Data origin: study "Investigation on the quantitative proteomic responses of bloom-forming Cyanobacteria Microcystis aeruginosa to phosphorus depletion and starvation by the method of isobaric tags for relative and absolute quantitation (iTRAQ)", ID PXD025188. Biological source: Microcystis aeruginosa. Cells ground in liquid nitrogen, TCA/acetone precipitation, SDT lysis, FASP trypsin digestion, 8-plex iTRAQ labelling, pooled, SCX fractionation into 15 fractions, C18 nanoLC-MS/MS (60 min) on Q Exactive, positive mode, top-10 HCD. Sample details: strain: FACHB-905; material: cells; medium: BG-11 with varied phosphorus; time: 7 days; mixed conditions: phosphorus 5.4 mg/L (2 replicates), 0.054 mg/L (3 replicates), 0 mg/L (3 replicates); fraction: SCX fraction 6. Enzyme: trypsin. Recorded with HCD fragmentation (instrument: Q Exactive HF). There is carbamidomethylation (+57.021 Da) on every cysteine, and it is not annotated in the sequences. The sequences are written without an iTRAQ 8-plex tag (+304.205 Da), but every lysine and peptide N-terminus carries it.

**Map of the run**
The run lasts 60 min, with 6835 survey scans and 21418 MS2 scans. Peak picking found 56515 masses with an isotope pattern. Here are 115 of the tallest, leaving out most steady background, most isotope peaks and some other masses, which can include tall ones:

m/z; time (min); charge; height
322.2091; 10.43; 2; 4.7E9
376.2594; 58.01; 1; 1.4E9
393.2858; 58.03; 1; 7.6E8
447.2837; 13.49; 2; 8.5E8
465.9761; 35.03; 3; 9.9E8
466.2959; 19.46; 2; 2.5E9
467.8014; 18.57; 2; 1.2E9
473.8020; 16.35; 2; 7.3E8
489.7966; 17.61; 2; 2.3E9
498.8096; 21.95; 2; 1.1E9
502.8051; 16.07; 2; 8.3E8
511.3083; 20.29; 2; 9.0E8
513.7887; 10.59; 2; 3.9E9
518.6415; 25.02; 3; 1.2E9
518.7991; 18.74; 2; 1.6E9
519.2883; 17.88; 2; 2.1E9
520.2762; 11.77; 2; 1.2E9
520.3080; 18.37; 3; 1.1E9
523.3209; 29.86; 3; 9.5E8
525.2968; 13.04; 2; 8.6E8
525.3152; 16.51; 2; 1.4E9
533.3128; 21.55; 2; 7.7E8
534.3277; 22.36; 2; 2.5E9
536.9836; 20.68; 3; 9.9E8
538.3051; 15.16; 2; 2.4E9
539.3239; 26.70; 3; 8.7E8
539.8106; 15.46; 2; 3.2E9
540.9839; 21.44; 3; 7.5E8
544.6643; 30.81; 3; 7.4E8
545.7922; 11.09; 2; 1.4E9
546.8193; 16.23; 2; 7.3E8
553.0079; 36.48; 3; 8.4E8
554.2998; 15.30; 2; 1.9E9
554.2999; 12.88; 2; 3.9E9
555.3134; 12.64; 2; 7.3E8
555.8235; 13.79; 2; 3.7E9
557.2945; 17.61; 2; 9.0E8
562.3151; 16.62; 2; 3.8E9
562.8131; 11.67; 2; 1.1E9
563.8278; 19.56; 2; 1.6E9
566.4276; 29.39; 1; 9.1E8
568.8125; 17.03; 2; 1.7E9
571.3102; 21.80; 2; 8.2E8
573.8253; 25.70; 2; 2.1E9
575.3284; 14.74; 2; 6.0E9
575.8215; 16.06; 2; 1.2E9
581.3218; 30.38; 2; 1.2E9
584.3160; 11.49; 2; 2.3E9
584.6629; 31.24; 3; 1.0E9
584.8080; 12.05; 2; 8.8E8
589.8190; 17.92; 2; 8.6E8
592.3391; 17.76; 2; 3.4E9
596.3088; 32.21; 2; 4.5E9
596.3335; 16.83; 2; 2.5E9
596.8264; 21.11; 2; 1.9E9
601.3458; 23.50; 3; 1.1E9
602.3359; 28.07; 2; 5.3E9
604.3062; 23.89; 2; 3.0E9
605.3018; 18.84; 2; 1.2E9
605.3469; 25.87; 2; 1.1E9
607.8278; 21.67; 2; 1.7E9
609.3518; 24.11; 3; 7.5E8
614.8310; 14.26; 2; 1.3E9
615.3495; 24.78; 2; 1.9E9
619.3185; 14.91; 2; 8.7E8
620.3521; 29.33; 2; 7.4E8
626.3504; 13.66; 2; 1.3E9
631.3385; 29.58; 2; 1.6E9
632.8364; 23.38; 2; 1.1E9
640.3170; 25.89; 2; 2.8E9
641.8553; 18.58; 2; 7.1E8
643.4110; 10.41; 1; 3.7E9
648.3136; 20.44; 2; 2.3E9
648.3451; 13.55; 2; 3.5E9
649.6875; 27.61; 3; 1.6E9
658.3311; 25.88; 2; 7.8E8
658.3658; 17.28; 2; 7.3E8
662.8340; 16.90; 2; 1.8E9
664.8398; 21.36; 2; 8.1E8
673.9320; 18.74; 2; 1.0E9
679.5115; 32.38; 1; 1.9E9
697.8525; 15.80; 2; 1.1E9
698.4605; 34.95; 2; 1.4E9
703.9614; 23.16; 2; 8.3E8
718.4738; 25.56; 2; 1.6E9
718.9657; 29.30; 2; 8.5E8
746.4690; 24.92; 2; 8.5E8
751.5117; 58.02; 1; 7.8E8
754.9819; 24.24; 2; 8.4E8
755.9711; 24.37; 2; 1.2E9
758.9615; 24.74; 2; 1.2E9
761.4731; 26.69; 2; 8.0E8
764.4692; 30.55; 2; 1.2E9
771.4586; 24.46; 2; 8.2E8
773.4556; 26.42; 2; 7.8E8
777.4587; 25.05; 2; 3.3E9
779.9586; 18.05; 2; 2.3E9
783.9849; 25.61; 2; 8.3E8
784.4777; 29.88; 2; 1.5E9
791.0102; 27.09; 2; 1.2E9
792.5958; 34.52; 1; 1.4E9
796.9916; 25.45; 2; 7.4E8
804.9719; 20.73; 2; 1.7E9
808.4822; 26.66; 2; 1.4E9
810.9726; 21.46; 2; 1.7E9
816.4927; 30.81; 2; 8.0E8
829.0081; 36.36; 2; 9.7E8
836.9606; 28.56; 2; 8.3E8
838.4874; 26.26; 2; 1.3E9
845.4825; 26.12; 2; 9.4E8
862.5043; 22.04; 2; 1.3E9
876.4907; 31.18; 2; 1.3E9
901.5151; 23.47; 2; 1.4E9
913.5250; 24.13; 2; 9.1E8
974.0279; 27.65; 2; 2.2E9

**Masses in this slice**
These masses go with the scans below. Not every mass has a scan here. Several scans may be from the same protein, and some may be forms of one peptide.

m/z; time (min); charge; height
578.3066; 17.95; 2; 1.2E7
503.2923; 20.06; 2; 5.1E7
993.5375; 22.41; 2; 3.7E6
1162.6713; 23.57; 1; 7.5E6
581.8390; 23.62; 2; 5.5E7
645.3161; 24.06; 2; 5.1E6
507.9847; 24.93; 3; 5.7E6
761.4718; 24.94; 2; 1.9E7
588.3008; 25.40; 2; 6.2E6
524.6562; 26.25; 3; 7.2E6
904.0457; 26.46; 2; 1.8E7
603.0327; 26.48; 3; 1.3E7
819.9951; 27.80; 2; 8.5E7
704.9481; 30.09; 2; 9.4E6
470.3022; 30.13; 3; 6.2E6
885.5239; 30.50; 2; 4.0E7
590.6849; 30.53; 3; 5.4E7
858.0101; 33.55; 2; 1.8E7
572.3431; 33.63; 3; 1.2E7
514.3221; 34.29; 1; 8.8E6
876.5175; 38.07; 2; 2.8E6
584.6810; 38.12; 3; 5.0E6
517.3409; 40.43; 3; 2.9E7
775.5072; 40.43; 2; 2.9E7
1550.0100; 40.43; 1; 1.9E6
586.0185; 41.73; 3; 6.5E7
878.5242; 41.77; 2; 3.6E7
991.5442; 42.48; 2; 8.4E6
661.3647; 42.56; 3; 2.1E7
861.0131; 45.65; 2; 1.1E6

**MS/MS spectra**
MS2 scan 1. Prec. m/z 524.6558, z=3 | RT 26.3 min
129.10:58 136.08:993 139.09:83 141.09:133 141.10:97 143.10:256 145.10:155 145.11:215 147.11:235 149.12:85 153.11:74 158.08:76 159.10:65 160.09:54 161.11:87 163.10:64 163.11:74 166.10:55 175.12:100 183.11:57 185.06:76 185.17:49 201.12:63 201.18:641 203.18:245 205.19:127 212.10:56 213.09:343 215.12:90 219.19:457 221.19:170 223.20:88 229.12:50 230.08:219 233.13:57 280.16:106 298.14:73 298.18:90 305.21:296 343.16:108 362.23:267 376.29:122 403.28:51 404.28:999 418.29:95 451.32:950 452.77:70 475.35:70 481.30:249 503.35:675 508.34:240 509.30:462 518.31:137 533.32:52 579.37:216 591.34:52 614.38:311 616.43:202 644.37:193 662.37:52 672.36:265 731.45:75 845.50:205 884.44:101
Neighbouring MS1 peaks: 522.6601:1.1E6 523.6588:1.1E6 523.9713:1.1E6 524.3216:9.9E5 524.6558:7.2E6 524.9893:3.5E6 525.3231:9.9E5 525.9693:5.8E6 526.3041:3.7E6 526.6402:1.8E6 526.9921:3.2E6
Labelled peaks: 136.08 [immonium Y]; 305.21 [tag ion]; 343.16 [int. LN(+0.98)N]; 376.29 [a1]; 404.28 [b1]; 451.32 [y1]; 475.35 [a2]; 503.35 [b2]; 614.38 [y2]; 616.43 [b3]; 731.45 [b4]; 845.50 [b5]
Best candidate: VVLN(+0.98)NLYK
Certainty: 0.90
Close rivals: VVLNN(+0.98)LYK - 0.10
From: DNA gyrase subunit A (gyrA, B0JNA3)

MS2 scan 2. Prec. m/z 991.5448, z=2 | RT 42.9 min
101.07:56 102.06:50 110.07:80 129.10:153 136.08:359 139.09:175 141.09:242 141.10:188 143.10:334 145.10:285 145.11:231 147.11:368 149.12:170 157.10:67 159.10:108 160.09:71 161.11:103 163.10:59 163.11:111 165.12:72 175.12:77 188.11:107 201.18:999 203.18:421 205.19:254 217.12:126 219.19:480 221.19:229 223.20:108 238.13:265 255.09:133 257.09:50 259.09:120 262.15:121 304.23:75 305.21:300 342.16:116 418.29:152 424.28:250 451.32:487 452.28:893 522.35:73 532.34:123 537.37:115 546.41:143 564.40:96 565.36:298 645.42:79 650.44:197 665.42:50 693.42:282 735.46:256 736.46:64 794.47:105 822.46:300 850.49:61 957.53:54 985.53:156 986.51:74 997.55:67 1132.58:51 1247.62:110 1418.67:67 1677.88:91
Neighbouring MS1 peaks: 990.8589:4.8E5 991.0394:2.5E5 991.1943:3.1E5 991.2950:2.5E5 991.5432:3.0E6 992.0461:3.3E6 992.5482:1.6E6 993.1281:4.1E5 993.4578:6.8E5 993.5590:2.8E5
Labelled peaks: 101.07 [immonium Q]; 102.06 [immonium E]; 136.08 [immonium Y]; 305.21 [tag ion]; 418.29 [b1]; 451.32 [y1]; 537.37 [a2]; 565.36 [b2]; 665.42 [a3]; 693.42 [b3]; 822.46 [b4]; 957.53 [a5]; 985.53 [b5]; 997.55 [y6]
Best candidate: IFQEYIDGFNK
Certainty: 0.99
From: Flavin-dependent dehydrogenase (MAE_07730, B0JQD6)

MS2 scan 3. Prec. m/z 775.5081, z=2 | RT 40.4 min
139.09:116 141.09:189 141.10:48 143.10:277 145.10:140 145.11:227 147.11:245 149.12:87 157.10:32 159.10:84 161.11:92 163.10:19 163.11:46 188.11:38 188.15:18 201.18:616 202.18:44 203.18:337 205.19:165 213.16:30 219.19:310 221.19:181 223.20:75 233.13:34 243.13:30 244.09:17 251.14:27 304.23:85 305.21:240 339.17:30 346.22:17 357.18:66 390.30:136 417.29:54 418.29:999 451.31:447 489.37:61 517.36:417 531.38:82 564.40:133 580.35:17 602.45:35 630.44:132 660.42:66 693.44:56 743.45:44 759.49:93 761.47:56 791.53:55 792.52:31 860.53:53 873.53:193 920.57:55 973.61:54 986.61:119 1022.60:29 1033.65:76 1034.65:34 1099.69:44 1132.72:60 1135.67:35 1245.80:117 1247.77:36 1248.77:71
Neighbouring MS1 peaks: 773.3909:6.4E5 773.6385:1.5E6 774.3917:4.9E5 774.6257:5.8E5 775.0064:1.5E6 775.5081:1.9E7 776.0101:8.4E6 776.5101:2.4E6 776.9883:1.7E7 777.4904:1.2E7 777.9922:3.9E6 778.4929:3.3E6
Labelled peaks: 305.21 [tag ion]; 339.17 [int. IEN-H2O]; 357.18 [int. IEN]; 390.30 [a1]; 418.29 [b1]; 451.31 [y1]; 489.37 [a2]; 517.36 [b2]; 564.40 [y2]; 602.45 [a3]; 630.44 [b3]; 759.49 [b4]; 791.53 [y4]; 873.53 [b5]; 920.57 [y5]; 986.61 [b6]; 1033.65 [y6]; 1099.69 [b7]; 1132.72 [y7]
Best candidate: LVIENLLK
Certainty: 0.99
From: Flagellar assembly protein H (MAE_41350, B0JR88)

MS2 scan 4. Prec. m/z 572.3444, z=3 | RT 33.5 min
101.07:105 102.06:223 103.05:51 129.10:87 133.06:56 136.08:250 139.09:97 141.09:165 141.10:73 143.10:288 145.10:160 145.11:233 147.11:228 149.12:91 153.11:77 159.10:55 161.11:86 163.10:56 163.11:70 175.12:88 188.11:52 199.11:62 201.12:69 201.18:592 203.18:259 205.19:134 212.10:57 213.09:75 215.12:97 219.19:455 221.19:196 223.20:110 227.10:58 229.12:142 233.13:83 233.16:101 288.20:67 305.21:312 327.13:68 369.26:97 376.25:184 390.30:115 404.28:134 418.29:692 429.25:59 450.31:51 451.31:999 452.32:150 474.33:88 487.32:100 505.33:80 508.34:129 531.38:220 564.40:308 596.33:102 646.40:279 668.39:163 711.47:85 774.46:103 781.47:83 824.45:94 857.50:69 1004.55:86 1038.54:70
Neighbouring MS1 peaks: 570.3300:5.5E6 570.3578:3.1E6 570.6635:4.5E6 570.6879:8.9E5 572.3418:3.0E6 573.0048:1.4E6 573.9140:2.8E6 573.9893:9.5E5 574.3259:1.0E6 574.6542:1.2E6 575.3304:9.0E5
Labelled peaks: 101.07 [immonium Q]; 102.06 [immonium E]; 305.21 [tag ion]; 390.30 [a1]; 418.29 [b1]; 451.31 [y1]; 531.38 [b2]; 564.40 [y2]; 646.40 [b3]; 711.47 [y3]; 774.46 [b4]; 857.50 [b5-H2O]; 1004.55 [b6]
Best candidate: ILDQTEFIK
Certainty: 0.99
From: Flavin-dependent dehydrogenase (MAE_07730, B0JQD6)

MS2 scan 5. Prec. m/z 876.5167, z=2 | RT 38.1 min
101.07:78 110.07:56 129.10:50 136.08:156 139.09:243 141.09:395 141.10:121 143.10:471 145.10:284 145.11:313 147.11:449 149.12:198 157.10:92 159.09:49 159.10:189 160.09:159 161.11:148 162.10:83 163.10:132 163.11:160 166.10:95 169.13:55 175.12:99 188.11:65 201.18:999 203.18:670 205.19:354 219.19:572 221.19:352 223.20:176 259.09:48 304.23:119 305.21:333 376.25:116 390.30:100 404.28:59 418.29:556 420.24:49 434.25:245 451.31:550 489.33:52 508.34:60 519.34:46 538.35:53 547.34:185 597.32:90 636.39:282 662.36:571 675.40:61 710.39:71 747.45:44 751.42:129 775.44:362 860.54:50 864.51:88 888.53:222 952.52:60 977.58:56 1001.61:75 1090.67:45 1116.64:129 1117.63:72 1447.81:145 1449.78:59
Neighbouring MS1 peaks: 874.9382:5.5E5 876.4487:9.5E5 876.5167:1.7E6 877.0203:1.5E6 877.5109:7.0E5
Labelled peaks: 101.07 [immonium Q]; 305.21 [tag ion]; 390.30 [a1]; 418.29 [b1]; 451.31 [y1]; 519.34 [a2]; 547.34 [b2]; 636.39 [y3]; 662.36 [b3]; 747.45 [a4]; 751.42 [y4]; 775.44 [b4]; 860.54 [a5]; 864.51 [y5]; 888.53 [b5]; 977.58 [y6]; 1001.61 [b6]; 1090.67 [y7]; 1116.64 [b7]
Best candidate: LEDLILN(+0.98)GQK
Certainty: 0.85
Close rivals: LEDLIIN(+0.98)GQK - 0.10
From: Uncharacterized protein (MAE_59200, B0JJ34)

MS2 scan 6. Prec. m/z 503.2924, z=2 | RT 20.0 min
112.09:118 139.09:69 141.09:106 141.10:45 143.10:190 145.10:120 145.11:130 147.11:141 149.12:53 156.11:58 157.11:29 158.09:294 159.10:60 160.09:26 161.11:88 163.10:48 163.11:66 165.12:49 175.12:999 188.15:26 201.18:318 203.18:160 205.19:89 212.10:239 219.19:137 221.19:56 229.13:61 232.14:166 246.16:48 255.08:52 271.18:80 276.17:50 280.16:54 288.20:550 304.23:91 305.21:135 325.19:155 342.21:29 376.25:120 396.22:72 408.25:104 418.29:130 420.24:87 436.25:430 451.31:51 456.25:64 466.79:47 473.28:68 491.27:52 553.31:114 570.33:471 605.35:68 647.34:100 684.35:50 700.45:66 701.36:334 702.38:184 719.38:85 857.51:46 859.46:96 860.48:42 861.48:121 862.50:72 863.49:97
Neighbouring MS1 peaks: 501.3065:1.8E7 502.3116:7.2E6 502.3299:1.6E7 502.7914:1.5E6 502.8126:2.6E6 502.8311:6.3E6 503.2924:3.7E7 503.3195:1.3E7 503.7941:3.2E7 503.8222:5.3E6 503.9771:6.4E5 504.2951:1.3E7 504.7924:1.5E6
Labelled peaks: no ion series assigned
Best candidate: unidentified

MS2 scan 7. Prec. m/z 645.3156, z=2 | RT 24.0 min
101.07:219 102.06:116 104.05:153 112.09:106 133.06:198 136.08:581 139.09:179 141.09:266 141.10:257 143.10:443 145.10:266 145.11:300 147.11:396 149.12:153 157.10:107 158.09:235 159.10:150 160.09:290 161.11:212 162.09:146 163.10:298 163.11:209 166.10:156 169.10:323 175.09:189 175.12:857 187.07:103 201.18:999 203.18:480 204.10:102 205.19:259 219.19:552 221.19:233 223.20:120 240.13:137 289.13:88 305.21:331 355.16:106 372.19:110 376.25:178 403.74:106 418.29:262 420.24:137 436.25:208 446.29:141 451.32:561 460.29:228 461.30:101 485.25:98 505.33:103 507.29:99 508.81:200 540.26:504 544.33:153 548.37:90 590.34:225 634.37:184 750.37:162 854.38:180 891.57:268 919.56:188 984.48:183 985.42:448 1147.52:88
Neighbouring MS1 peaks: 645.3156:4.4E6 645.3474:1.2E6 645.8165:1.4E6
Labelled peaks: 101.07 [immonium Q]; 104.05 [immonium M]; 112.09 [immonium R-NH3]; 158.09 [y1-NH3]; 175.12 [y1]; 289.13 [y2-NH3]; 305.21 [tag ion]; 436.25 [b1]; 507.29 [b2]; 540.26 [y4]; 750.37 [b4]; 854.38 [y7]; 984.48 [b6]
Best candidate: MAQDFSMR
Certainty: 0.95
From: DNA gyrase subunit A (gyrA, B0JNA3)

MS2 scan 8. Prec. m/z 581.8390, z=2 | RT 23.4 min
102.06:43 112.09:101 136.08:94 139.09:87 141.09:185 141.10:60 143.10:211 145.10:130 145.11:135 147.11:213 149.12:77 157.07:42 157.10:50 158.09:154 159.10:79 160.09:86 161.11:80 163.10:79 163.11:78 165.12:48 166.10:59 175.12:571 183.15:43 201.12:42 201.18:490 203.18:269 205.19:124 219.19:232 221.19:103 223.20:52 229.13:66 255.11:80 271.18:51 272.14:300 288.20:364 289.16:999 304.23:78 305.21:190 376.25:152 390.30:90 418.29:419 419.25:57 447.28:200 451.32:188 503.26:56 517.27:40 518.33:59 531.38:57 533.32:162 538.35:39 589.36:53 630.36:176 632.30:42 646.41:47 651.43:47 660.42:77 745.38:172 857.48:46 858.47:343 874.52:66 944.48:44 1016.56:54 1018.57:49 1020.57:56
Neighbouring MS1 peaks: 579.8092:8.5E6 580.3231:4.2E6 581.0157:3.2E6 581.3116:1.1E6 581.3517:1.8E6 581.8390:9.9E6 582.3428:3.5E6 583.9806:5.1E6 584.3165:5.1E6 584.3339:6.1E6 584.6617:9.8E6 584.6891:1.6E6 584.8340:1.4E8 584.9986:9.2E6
Labelled peaks: 102.06 [immonium E]; 112.09 [immonium R-NH3]; 158.09 [y1-NH3]; 175.12 [y1]; 272.14 [y2-NH3]; 289.16 [y2]; 305.21 [tag ion]; 390.30 [a1]; 418.29 [b1]; 503.26 [y4]; 531.38 [b2]; 632.30 [y5]; 660.42 [b3]; 745.38 [y6]; 874.52 [b5]
Best candidate: LIEVDNR
Certainty: 0.90
From: Uncharacterized protein (MAE_59200, B0JJ34)

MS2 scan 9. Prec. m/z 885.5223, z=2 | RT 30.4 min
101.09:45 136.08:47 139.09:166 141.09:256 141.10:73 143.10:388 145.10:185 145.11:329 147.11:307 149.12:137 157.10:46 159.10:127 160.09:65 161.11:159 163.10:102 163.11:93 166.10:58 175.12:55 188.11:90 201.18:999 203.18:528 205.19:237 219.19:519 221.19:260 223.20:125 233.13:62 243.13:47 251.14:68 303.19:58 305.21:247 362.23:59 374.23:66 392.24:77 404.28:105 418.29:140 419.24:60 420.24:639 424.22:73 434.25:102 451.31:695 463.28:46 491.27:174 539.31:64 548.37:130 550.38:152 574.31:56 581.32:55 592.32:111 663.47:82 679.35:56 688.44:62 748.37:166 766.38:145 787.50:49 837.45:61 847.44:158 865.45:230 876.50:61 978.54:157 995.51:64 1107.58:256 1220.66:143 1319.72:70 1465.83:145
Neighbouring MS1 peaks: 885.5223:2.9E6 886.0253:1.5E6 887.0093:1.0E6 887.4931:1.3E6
Labelled peaks: 305.21 [tag ion]; 392.24 [a1]; 420.24 [b1]; 451.31 [y1]; 463.28 [a2]; 491.27 [b2]; 550.38 [y2]; 574.31 [b3-H2O]; 592.32 [b3]; 663.47 [y3]; 679.35 [b4]; 748.37 [b5-H2O]; 766.38 [b5]; 837.45 [a6]; 847.44 [b6-H2O]; 865.45 [b6]; 978.54 [b7]; 1107.58 [b8]; 1220.66 [b9]; 1319.72 [b10]
Best candidate: DATSSVIELVK
Certainty: 0.99
From: UspA domain-containing protein (MAE_43685, B3DFA2)

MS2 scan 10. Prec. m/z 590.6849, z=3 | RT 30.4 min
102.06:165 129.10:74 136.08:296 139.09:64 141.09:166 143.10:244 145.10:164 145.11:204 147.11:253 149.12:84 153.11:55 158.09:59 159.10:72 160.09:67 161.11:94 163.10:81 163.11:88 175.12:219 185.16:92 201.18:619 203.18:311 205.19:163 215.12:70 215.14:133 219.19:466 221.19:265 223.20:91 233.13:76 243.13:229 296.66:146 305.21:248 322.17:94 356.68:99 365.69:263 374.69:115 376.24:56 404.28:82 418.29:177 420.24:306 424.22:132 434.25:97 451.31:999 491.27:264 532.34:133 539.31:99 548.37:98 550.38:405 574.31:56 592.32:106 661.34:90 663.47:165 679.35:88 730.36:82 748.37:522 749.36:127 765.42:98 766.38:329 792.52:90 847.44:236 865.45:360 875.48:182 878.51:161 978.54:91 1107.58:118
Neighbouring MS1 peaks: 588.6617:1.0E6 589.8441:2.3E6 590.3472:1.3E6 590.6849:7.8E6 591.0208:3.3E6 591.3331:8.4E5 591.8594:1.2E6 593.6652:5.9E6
The same neutral mass as scan 9, at another charge and at about the same time. The peaks in common include that scan's b4, b5, b6, b7, b8, y1, y2 and y3.
Labelled peaks: 102.06 [immonium E]; 305.21 [tag ion]; 420.24 [b1]; 451.31 [y1]; 491.27 [b2]; 550.38 [y2]; 574.31 [b3-H2O]; 592.32 [b3]; 661.34 [b4-H2O]; 663.47 [y3]; 679.35 [b4]; 748.37 [b5-H2O]; 766.38 [b5]; 792.52 [y4]; 847.44 [b6-H2O]; 865.45 [b6]; 978.54 [b7]; 1107.58 [b8]
Best candidate: DATSSVIELVK
Certainty: 0.99
From: UspA domain-containing protein (MAE_43685, B3DFA2)

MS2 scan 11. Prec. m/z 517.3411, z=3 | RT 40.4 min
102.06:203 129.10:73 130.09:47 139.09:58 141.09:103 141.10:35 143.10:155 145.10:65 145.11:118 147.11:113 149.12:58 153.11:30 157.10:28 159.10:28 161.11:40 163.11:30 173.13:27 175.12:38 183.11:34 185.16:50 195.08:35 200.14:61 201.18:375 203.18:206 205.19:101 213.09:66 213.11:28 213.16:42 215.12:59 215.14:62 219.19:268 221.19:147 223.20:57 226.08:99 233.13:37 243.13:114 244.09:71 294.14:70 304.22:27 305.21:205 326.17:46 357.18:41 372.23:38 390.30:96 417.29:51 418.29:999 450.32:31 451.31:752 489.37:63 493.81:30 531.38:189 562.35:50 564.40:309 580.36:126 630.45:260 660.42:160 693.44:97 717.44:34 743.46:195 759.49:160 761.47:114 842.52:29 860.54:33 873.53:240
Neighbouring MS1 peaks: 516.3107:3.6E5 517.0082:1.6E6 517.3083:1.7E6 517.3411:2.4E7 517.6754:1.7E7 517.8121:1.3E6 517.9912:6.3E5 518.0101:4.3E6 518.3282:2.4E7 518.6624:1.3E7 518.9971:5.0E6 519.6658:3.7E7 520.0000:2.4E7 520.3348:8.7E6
Same neutral mass as scan 3, at another charge and at about the same time. Recurring here: that scan's b1, b3, b4, b5, y1 and y2.
Labelled peaks: 102.06 [immonium E]; 305.21 [tag ion]; 357.18 [int. IEN]; 390.30 [a1]; 418.29 [b1]; 451.31 [y1]; 489.37 [a2]; 564.40 [y2]; 630.45 [b3]; 759.49 [b4]; 873.53 [b5]
Best candidate: LVIENLLK
Certainty: 0.95
From: Flagellar assembly protein H (MAE_41350, B0JR88)

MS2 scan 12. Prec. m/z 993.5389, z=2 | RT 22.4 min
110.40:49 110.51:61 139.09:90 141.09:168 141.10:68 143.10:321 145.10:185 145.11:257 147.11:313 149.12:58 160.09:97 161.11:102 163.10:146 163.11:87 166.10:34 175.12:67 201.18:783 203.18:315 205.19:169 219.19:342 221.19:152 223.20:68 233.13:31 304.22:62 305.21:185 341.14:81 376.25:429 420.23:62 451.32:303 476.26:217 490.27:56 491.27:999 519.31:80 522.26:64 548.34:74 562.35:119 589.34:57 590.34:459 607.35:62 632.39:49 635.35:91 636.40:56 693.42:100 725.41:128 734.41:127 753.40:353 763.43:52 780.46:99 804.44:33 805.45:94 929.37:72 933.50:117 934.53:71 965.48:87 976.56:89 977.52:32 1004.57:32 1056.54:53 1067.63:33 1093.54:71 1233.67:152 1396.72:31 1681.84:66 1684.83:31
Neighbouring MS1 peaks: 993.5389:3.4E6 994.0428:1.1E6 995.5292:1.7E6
Labelled peaks: 305.21 [tag ion]; 341.14 [int. PDQ]; 376.25 [b1]; 451.32 [y1]; 491.27 [b2]; 562.35 [a3]; 590.34 [b3]; 636.40 [y3]; 693.42 [y4]; 725.41 [a4]; 753.40 [b4]; 763.43 [y5-NH3]; 780.46 [y5]; 965.48 [b6]; 1004.57 [y7-NH3]; 1093.54 [b7]; 1233.67 [y9]; 1396.72 [y10]
Best candidate: ADVYPDQLSGGQK
Certainty: 0.99
From: Amino-acid ABC-transporter ATP-binding protein (MAE_26840, B0JIK8)

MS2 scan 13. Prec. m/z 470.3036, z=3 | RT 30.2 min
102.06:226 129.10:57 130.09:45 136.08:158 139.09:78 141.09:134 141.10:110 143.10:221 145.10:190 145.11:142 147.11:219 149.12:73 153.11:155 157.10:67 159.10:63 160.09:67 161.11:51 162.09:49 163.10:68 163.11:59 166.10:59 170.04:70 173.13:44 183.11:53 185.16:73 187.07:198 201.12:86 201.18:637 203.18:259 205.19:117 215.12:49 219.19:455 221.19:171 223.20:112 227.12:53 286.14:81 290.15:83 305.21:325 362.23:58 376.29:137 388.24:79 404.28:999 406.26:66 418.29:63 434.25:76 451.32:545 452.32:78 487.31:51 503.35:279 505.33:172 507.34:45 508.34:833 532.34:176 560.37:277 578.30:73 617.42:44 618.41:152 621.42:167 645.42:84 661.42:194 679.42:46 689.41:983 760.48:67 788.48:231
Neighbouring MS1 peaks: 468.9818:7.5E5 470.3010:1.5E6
Labelled peaks: 102.06 [immonium E]; 286.14 [int. VGE]; 305.21 [tag ion]; 376.29 [a1]; 404.28 [b1]; 451.32 [y1]; 503.35 [b2]; 508.34 [y2]; 560.37 [b3]; 621.42 [y3]; 661.42 [a4]; 689.41 [b4]; 760.48 [a5]; 788.48 [b5]
Best candidate: VVGEVLGK
Certainty: 0.99
From: DNA gyrase subunit A (gyrA, B0JNA3)

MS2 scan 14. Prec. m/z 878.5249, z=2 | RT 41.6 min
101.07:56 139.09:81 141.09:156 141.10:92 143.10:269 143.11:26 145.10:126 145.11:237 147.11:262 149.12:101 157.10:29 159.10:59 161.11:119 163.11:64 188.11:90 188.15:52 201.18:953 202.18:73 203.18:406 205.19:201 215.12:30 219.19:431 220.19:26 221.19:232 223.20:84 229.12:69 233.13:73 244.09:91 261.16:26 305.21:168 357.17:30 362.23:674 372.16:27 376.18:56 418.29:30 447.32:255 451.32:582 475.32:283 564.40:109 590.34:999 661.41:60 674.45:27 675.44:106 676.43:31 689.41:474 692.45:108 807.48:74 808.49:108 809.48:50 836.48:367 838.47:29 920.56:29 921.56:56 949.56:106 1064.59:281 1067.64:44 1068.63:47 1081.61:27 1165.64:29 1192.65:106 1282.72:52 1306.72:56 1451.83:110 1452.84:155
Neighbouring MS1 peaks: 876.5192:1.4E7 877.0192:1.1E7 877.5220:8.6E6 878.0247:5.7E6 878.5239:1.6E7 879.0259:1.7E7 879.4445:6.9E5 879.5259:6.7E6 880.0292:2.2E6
Labelled peaks: 101.07 [immonium Q]; 229.12 [int. ID]; 244.09 [int. DQ]; 261.16 [int. FL]; 305.21 [tag ion]; 357.17 [int. LDQ]; 362.23 [b1]; 376.18 [int. FLD]; 447.32 [a2]; 451.32 [y1]; 475.32 [b2]; 564.40 [y2]; 590.34 [b3]; 661.41 [a4]; 674.45 [y3-H2O]; 689.41 [b4]; 692.45 [y3]; 807.48 [y4]; 808.49 [a5]; 836.48 [b5]; 920.56 [y5]; 921.56 [a6]; 949.56 [b6]; 1064.59 [b7]; 1067.64 [y6]; 1068.63 [y6 M+1]; 1192.65 [b8]
Best candidate: GIDVFLDQIK
Certainty: 0.99
From: Tryptophan synthase alpha chain (trpA, B0JXU3)

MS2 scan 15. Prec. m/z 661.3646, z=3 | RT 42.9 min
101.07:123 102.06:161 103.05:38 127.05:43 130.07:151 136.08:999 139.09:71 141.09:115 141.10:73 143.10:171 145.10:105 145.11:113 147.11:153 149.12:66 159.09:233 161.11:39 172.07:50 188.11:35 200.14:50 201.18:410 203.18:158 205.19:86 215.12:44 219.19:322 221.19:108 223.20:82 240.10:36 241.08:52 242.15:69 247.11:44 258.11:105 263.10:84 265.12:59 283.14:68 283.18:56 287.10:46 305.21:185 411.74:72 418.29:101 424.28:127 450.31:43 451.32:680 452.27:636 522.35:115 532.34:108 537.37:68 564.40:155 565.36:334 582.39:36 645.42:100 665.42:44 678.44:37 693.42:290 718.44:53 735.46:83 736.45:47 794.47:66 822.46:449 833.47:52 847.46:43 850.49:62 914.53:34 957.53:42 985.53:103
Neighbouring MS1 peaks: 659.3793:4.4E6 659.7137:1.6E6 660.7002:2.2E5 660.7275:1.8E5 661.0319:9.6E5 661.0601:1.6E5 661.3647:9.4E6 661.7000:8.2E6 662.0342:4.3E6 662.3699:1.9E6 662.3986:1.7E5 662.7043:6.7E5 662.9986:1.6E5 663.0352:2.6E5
Same neutral mass as scan 2, in a different charge state and at about the same time. Shared peaks include scan 2's b1, b2, b3, b4, b5 and y1.
Labelled peaks: 101.07 [immonium Q]; 102.06 [immonium E]; 136.08 [immonium Y]; 283.18 [y2++]; 305.21 [tag ion]; 418.29 [b1]; 451.32 [y1]; 537.37 [a2]; 565.36 [b2]; 665.42 [a3]; 693.42 [b3]; 794.47 [a4]; 822.46 [b4]; 957.53 [a5]; 985.53 [b5]
Best candidate: IFQEYIDGFNK
Certainty: 0.99
From: Flavin-dependent dehydrogenase (MAE_07730, B0JQD6)

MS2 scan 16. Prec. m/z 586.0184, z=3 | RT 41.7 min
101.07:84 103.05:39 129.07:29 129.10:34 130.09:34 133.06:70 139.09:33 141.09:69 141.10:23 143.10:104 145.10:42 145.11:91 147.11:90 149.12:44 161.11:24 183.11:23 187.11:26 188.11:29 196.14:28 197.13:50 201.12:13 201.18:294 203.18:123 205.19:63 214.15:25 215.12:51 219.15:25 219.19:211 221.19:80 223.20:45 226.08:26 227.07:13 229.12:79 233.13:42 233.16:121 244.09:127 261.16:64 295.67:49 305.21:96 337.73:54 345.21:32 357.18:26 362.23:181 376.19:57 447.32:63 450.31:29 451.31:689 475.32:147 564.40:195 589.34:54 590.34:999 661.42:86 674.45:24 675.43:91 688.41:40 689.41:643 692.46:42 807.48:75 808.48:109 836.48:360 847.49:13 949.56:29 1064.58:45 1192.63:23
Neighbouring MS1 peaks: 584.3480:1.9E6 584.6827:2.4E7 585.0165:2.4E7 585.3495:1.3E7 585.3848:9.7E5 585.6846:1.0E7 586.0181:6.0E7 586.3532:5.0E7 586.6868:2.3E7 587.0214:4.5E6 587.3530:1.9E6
The same neutral mass as scan 14, in a different charge state and at about the same time. Recurring here: scan 14's b5, b6, b7, b8, y1, y2, y3 and y4.
Labelled peaks: 101.07 [immonium Q]; 201.12 [int. ID-CO]; 229.12 [int. ID]; 233.16 [int. FL-CO]; 244.09 [int. DQ]; 261.16 [int. FL]; 305.21 [tag ion]; 357.18 [int. LDQ]; 362.23 [b1]; 376.19 [int. FLD]; 447.32 [a2]; 451.31 [y1]; 475.32 [b2]; 564.40 [y2]; 590.34 [b3]; 661.42 [a4]; 674.45 [y3-H2O]; 675.43 [y3-NH3]; 689.41 [b4]; 692.46 [y3]; 807.48 [y4]; 808.48 [a5]; 836.48 [b5]; 949.56 [b6]; 1064.58 [b7]; 1192.63 [b8]
Best candidate: GIDVFLDQIK
Certainty: 0.99
From: Tryptophan synthase alpha chain (trpA, B0JXU3)

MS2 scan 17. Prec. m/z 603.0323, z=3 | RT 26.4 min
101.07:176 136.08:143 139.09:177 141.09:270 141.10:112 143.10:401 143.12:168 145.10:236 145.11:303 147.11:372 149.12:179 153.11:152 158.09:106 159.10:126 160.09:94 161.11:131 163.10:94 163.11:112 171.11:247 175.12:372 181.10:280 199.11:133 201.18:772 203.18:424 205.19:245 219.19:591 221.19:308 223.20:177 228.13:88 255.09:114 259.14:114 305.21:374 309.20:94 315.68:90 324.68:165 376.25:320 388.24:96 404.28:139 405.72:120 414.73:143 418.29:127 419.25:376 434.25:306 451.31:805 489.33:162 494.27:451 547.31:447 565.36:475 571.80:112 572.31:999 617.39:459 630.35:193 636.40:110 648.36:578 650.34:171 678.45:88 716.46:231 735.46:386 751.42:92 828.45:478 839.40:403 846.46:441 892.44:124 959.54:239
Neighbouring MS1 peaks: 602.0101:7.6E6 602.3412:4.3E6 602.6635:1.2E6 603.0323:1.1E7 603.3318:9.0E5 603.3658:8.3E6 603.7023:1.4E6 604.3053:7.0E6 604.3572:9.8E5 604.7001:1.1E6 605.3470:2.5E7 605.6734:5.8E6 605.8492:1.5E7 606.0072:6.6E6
Labelled peaks: 101.07 [immonium Q]; 305.21 [tag ion]; 419.25 [b1]; 451.31 [y1]; 547.31 [b2]; 565.36 [y2]; 630.35 [b3-H2O]; 648.36 [b3]; 678.45 [y3]; 735.46 [y4]; 828.45 [b5-H2O]; 846.46 [b5]; 959.54 [b6]
Best candidate: NQTPTILGLNK
Certainty: 0.99
From: GTPase Era (era, B0JVJ7)

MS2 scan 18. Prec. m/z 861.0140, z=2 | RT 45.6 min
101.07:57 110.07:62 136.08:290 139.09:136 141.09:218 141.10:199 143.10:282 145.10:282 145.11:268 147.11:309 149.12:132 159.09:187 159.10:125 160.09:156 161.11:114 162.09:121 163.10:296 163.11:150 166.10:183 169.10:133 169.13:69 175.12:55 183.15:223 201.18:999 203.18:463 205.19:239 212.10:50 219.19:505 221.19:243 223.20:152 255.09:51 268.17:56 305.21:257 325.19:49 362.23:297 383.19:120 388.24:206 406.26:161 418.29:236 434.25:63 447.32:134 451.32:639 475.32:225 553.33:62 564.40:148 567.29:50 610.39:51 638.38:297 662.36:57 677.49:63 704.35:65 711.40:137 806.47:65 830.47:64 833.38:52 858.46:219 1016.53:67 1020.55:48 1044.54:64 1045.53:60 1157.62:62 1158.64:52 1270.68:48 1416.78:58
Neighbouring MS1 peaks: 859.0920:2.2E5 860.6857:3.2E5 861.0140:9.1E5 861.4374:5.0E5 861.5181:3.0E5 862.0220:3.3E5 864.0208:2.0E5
Labelled peaks: 159.09 [immonium W]; 305.21 [tag ion]; 406.26 [b1]; 451.32 [y1]; 553.33 [b2]; 564.40 [y2]; 677.49 [y3]; 711.40 [b4]; 830.47 [a5]; 858.46 [b5]; 1044.54 [b6]; 1157.62 [b7]
Best candidate: TFTGFWLLK
Certainty: 0.90
From: DUF1092 family protein (MAE_13720, B0JU06)

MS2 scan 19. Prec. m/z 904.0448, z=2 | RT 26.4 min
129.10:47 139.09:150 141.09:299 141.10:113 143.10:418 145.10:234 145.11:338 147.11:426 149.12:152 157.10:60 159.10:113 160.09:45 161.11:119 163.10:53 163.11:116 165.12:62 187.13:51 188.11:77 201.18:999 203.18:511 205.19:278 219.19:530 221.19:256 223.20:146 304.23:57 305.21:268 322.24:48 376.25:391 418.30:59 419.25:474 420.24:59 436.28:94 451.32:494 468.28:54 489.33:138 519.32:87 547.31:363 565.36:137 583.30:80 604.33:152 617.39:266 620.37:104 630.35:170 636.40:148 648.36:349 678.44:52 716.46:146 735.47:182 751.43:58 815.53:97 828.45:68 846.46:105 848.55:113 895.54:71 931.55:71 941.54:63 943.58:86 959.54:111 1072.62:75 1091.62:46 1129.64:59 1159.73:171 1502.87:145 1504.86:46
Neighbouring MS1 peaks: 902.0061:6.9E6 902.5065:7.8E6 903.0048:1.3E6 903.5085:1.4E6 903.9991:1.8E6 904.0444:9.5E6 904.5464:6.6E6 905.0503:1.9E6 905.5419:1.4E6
The same neutral mass as scan 17, in a different charge state and at about the same time. The peaks in common include scan 17's b2, b3, b5, b6, y1, y2, y3 and y4.
Labelled peaks: 305.21 [tag ion]; 419.25 [b1]; 451.32 [y1]; 519.32 [a2]; 547.31 [b2]; 565.36 [y2]; 620.37 [a3]; 630.35 [b3-H2O]; 648.36 [b3]; 678.44 [y3]; 735.47 [y4]; 828.45 [b5-H2O]; 846.46 [b5]; 848.55 [y5]; 895.54 [p-NH3++]; 931.55 [a6]; 941.54 [b6-H2O]; 959.54 [b6]; 1072.62 [b7]; 1129.64 [b8]; 1159.73 [y8]
Best candidate: NQTPTILGLNK
Certainty: 0.99
From: GTPase Era (era, B0JVJ7)

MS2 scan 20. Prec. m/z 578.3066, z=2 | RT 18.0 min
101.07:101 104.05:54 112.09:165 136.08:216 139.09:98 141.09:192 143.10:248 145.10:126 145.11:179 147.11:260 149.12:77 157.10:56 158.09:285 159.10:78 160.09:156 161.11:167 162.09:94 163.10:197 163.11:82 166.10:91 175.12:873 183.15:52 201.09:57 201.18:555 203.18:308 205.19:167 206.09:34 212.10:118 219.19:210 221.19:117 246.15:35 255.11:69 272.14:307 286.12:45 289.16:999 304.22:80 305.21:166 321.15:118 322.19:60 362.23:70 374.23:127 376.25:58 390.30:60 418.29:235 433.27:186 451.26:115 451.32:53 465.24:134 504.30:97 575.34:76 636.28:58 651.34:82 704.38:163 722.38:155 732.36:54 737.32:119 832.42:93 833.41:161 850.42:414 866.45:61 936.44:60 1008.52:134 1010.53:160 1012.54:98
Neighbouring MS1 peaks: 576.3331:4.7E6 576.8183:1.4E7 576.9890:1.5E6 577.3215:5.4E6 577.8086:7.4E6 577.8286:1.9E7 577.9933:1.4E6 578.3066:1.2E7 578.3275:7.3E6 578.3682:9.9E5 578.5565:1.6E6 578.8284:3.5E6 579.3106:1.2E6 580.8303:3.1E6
Labelled peaks: 104.05 [immonium M]; 112.09 [immonium R-NH3]; 158.09 [y1-NH3]; 175.12 [y1]; 272.14 [y2-NH3]; 289.16 [y2]; 390.30 [a1]; 418.29 [b1]; 636.28 [y5]; 737.32 [y6]; 866.45 [b5]
Best candidate: LTTMDNR picked at isotope +1
Certainty: 0.95
From: Uncharacterized protein (MAE_59200, B0JJ34)

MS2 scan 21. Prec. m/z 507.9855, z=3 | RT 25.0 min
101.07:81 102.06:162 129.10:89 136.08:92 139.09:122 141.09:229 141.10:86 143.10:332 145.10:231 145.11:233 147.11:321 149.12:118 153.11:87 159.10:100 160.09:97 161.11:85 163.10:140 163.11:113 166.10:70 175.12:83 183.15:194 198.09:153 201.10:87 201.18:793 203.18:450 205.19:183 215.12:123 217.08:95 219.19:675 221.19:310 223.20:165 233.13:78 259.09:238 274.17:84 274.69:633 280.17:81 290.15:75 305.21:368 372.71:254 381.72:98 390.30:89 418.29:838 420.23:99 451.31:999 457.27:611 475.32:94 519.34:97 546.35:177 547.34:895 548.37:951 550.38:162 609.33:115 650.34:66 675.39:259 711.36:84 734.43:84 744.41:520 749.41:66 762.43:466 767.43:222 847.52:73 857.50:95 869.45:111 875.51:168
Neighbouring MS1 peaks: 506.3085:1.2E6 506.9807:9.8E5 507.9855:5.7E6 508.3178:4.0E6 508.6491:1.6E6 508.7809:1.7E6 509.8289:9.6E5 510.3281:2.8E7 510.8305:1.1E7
Labelled peaks: 101.07 [immonium Q]; 102.06 [immonium E]; 274.69 [y2++]; 305.21 [tag ion]; 390.30 [a1]; 418.29 [b1]; 451.31 [y1]; 519.34 [a2]; 547.34 [b2]; 548.37 [y2]; 675.39 [b3]; 734.43 [a4]; 744.41 [b4-H2O]; 762.43 [b4]; 847.52 [a5]; 857.50 [b5-H2O]; 875.51 [b5]
Best candidate: LEQSLVPK
Certainty: 0.99
From: UDP-N-acetylglucosamine--N-acetylmuramyl-(pentapeptide) pyrophosphoryl-undecaprenol N-acetylglucosamine transferase (murG, B0JFZ1)

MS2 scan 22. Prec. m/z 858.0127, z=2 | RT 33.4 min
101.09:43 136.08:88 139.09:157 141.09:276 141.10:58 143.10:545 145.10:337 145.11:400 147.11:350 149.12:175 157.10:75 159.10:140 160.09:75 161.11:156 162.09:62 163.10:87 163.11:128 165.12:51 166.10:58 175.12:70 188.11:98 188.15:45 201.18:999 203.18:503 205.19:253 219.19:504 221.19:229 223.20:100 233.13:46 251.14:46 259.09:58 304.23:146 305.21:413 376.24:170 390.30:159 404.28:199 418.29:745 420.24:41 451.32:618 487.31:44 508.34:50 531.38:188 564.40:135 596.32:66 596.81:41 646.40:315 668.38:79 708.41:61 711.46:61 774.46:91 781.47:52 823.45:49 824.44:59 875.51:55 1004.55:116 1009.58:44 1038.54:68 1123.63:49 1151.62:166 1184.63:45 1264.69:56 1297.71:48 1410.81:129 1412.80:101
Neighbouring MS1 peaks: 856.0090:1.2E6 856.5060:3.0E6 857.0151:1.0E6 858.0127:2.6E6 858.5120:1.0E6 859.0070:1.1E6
Same neutral mass as scan 4, at another charge and at about the same time. Recurring here: that scan's b1, b2, b3, b4, b6, y1, y2 and y3.
Labelled peaks: 305.21 [tag ion]; 390.30 [a1]; 418.29 [b1]; 451.32 [y1]; 531.38 [b2]; 564.40 [y2]; 646.40 [b3]; 711.46 [y3]; 774.46 [b4]; 875.51 [b5]; 1004.55 [b6]; 1123.63 [a7]; 1151.62 [b7]; 1184.63 [y7]; 1264.69 [b8]; 1297.71 [y8]
Best candidate: ILDQTEFIK
Certainty: 0.99
From: Flavin-dependent dehydrogenase (MAE_07730, B0JQD6)

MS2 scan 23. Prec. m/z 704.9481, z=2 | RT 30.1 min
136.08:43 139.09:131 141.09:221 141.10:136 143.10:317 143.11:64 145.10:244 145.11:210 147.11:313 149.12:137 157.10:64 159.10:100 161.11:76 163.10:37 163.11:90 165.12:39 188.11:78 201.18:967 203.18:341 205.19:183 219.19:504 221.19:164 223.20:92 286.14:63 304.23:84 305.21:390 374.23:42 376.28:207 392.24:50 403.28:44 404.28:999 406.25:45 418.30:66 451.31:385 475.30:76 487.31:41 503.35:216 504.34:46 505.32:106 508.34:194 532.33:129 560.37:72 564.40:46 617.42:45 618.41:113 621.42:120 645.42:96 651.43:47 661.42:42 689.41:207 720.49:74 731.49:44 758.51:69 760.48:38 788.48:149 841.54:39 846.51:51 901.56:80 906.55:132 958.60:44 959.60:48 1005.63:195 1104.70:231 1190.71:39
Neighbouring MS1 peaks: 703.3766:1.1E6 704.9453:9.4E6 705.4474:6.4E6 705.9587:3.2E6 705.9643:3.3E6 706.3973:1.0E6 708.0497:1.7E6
The same neutral mass as scan 13, in a different charge state and at about the same time. Shared peaks include scan 13's b1, b2, b3, b4, b5, y1, y2 and y3.
Labelled peaks: 286.14 [int. VGE]; 305.21 [tag ion]; 376.28 [a1]; 404.28 [b1]; 451.31 [y1]; 503.35 [b2]; 508.34 [y2]; 560.37 [b3]; 621.42 [y3]; 661.42 [a4]; 689.41 [b4]; 720.49 [y4]; 760.48 [a5]; 788.48 [b5]; 901.56 [b6]; 906.55 [y6]; 1005.63 [y7]
Best candidate: VVGEVLGK
Certainty: 0.99
From: DNA gyrase subunit A (gyrA, B0JNA3)

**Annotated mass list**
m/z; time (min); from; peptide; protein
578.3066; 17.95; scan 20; LTTMDNR picked at isotope +1; Uncharacterized protein (B0JJ34)
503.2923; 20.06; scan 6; unlabelled; -
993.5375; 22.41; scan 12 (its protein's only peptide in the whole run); ADVYPDQLSGGQK; Amino-acid ABC-transporter ATP-binding protein (B0JIK8) (rests on one peptide)
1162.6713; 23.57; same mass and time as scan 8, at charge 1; LIEVDNR; Uncharacterized protein (B0JJ34)
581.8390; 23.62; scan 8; LIEVDNR; Uncharacterized protein (B0JJ34)
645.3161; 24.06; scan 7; MAQDFSMR; gyrA
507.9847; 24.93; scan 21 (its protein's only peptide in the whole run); LEQSLVPK; murG (rests on one peptide)
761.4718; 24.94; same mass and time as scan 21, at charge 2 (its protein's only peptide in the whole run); LEQSLVPK; murG (rests on one peptide)
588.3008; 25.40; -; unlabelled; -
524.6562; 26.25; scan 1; VVLN(+0.98)NLYK (site uncertain); gyrA
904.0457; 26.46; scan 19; NQTPTILGLNK; era
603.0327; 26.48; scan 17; NQTPTILGLNK; era
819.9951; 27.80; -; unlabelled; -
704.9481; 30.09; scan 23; VVGEVLGK; gyrA
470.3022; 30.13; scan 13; VVGEVLGK; gyrA
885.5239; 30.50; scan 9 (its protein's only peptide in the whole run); DATSSVIELVK; UspA domain-containing protein (B3DFA2) (rests on one peptide)
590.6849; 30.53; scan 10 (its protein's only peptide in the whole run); DATSSVIELVK; UspA domain-containing protein (B3DFA2) (rests on one peptide)
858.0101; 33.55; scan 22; ILDQTEFIK; Flavin-dependent dehydrogenase (B0JQD6)
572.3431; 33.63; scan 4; ILDQTEFIK; Flavin-dependent dehydrogenase (B0JQD6)
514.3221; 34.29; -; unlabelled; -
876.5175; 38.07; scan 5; LEDLILN(+0.98)GQK; Uncharacterized protein (B0JJ34)
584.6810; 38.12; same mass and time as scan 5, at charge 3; LEDLILN(+0.98)GQK; Uncharacterized protein (B0JJ34)
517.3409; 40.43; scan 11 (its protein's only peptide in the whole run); LVIENLLK; Flagellar assembly protein H (B0JR88) (rests on one peptide)
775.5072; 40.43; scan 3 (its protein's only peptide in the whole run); LVIENLLK; Flagellar assembly protein H (B0JR88) (rests on one peptide)
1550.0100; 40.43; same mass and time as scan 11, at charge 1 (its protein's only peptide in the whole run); LVIENLLK; Flagellar assembly protein H (B0JR88) (rests on one peptide)
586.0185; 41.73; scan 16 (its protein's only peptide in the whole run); GIDVFLDQIK; trpA (rests on one peptide)
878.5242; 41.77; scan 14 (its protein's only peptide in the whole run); GIDVFLDQIK; trpA (rests on one peptide)
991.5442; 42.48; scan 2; IFQEYIDGFNK; Flavin-dependent dehydrogenase (B0JQD6)
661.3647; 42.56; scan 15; IFQEYIDGFNK; Flavin-dependent dehydrogenase (B0JQD6)
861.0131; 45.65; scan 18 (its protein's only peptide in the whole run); TFTGFWLLK; DUF1092 family protein (B0JU06) (rests on one peptide)

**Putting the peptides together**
- Scans 1, 7, 13 and 23: 3 peptides of DNA gyrase subunit A (gyrA, B0JNA3). These scans cover residues 69-76, 92-99 and 319-326 of its 850 residues.
- Scans 2, 4, 15 and 22: 2 peptides of Flavin-dependent dehydrogenase (MAE_07730, B0JQD6). These scans cover residues 233-243 and 288-296 of its 654 residues.
- Scans 5, 8 and 20: 3 peptides of Uncharacterized protein (MAE_59200, B0JJ34). These scans cover residues 14-23, 36-42 and 85-91 of its 177 residues.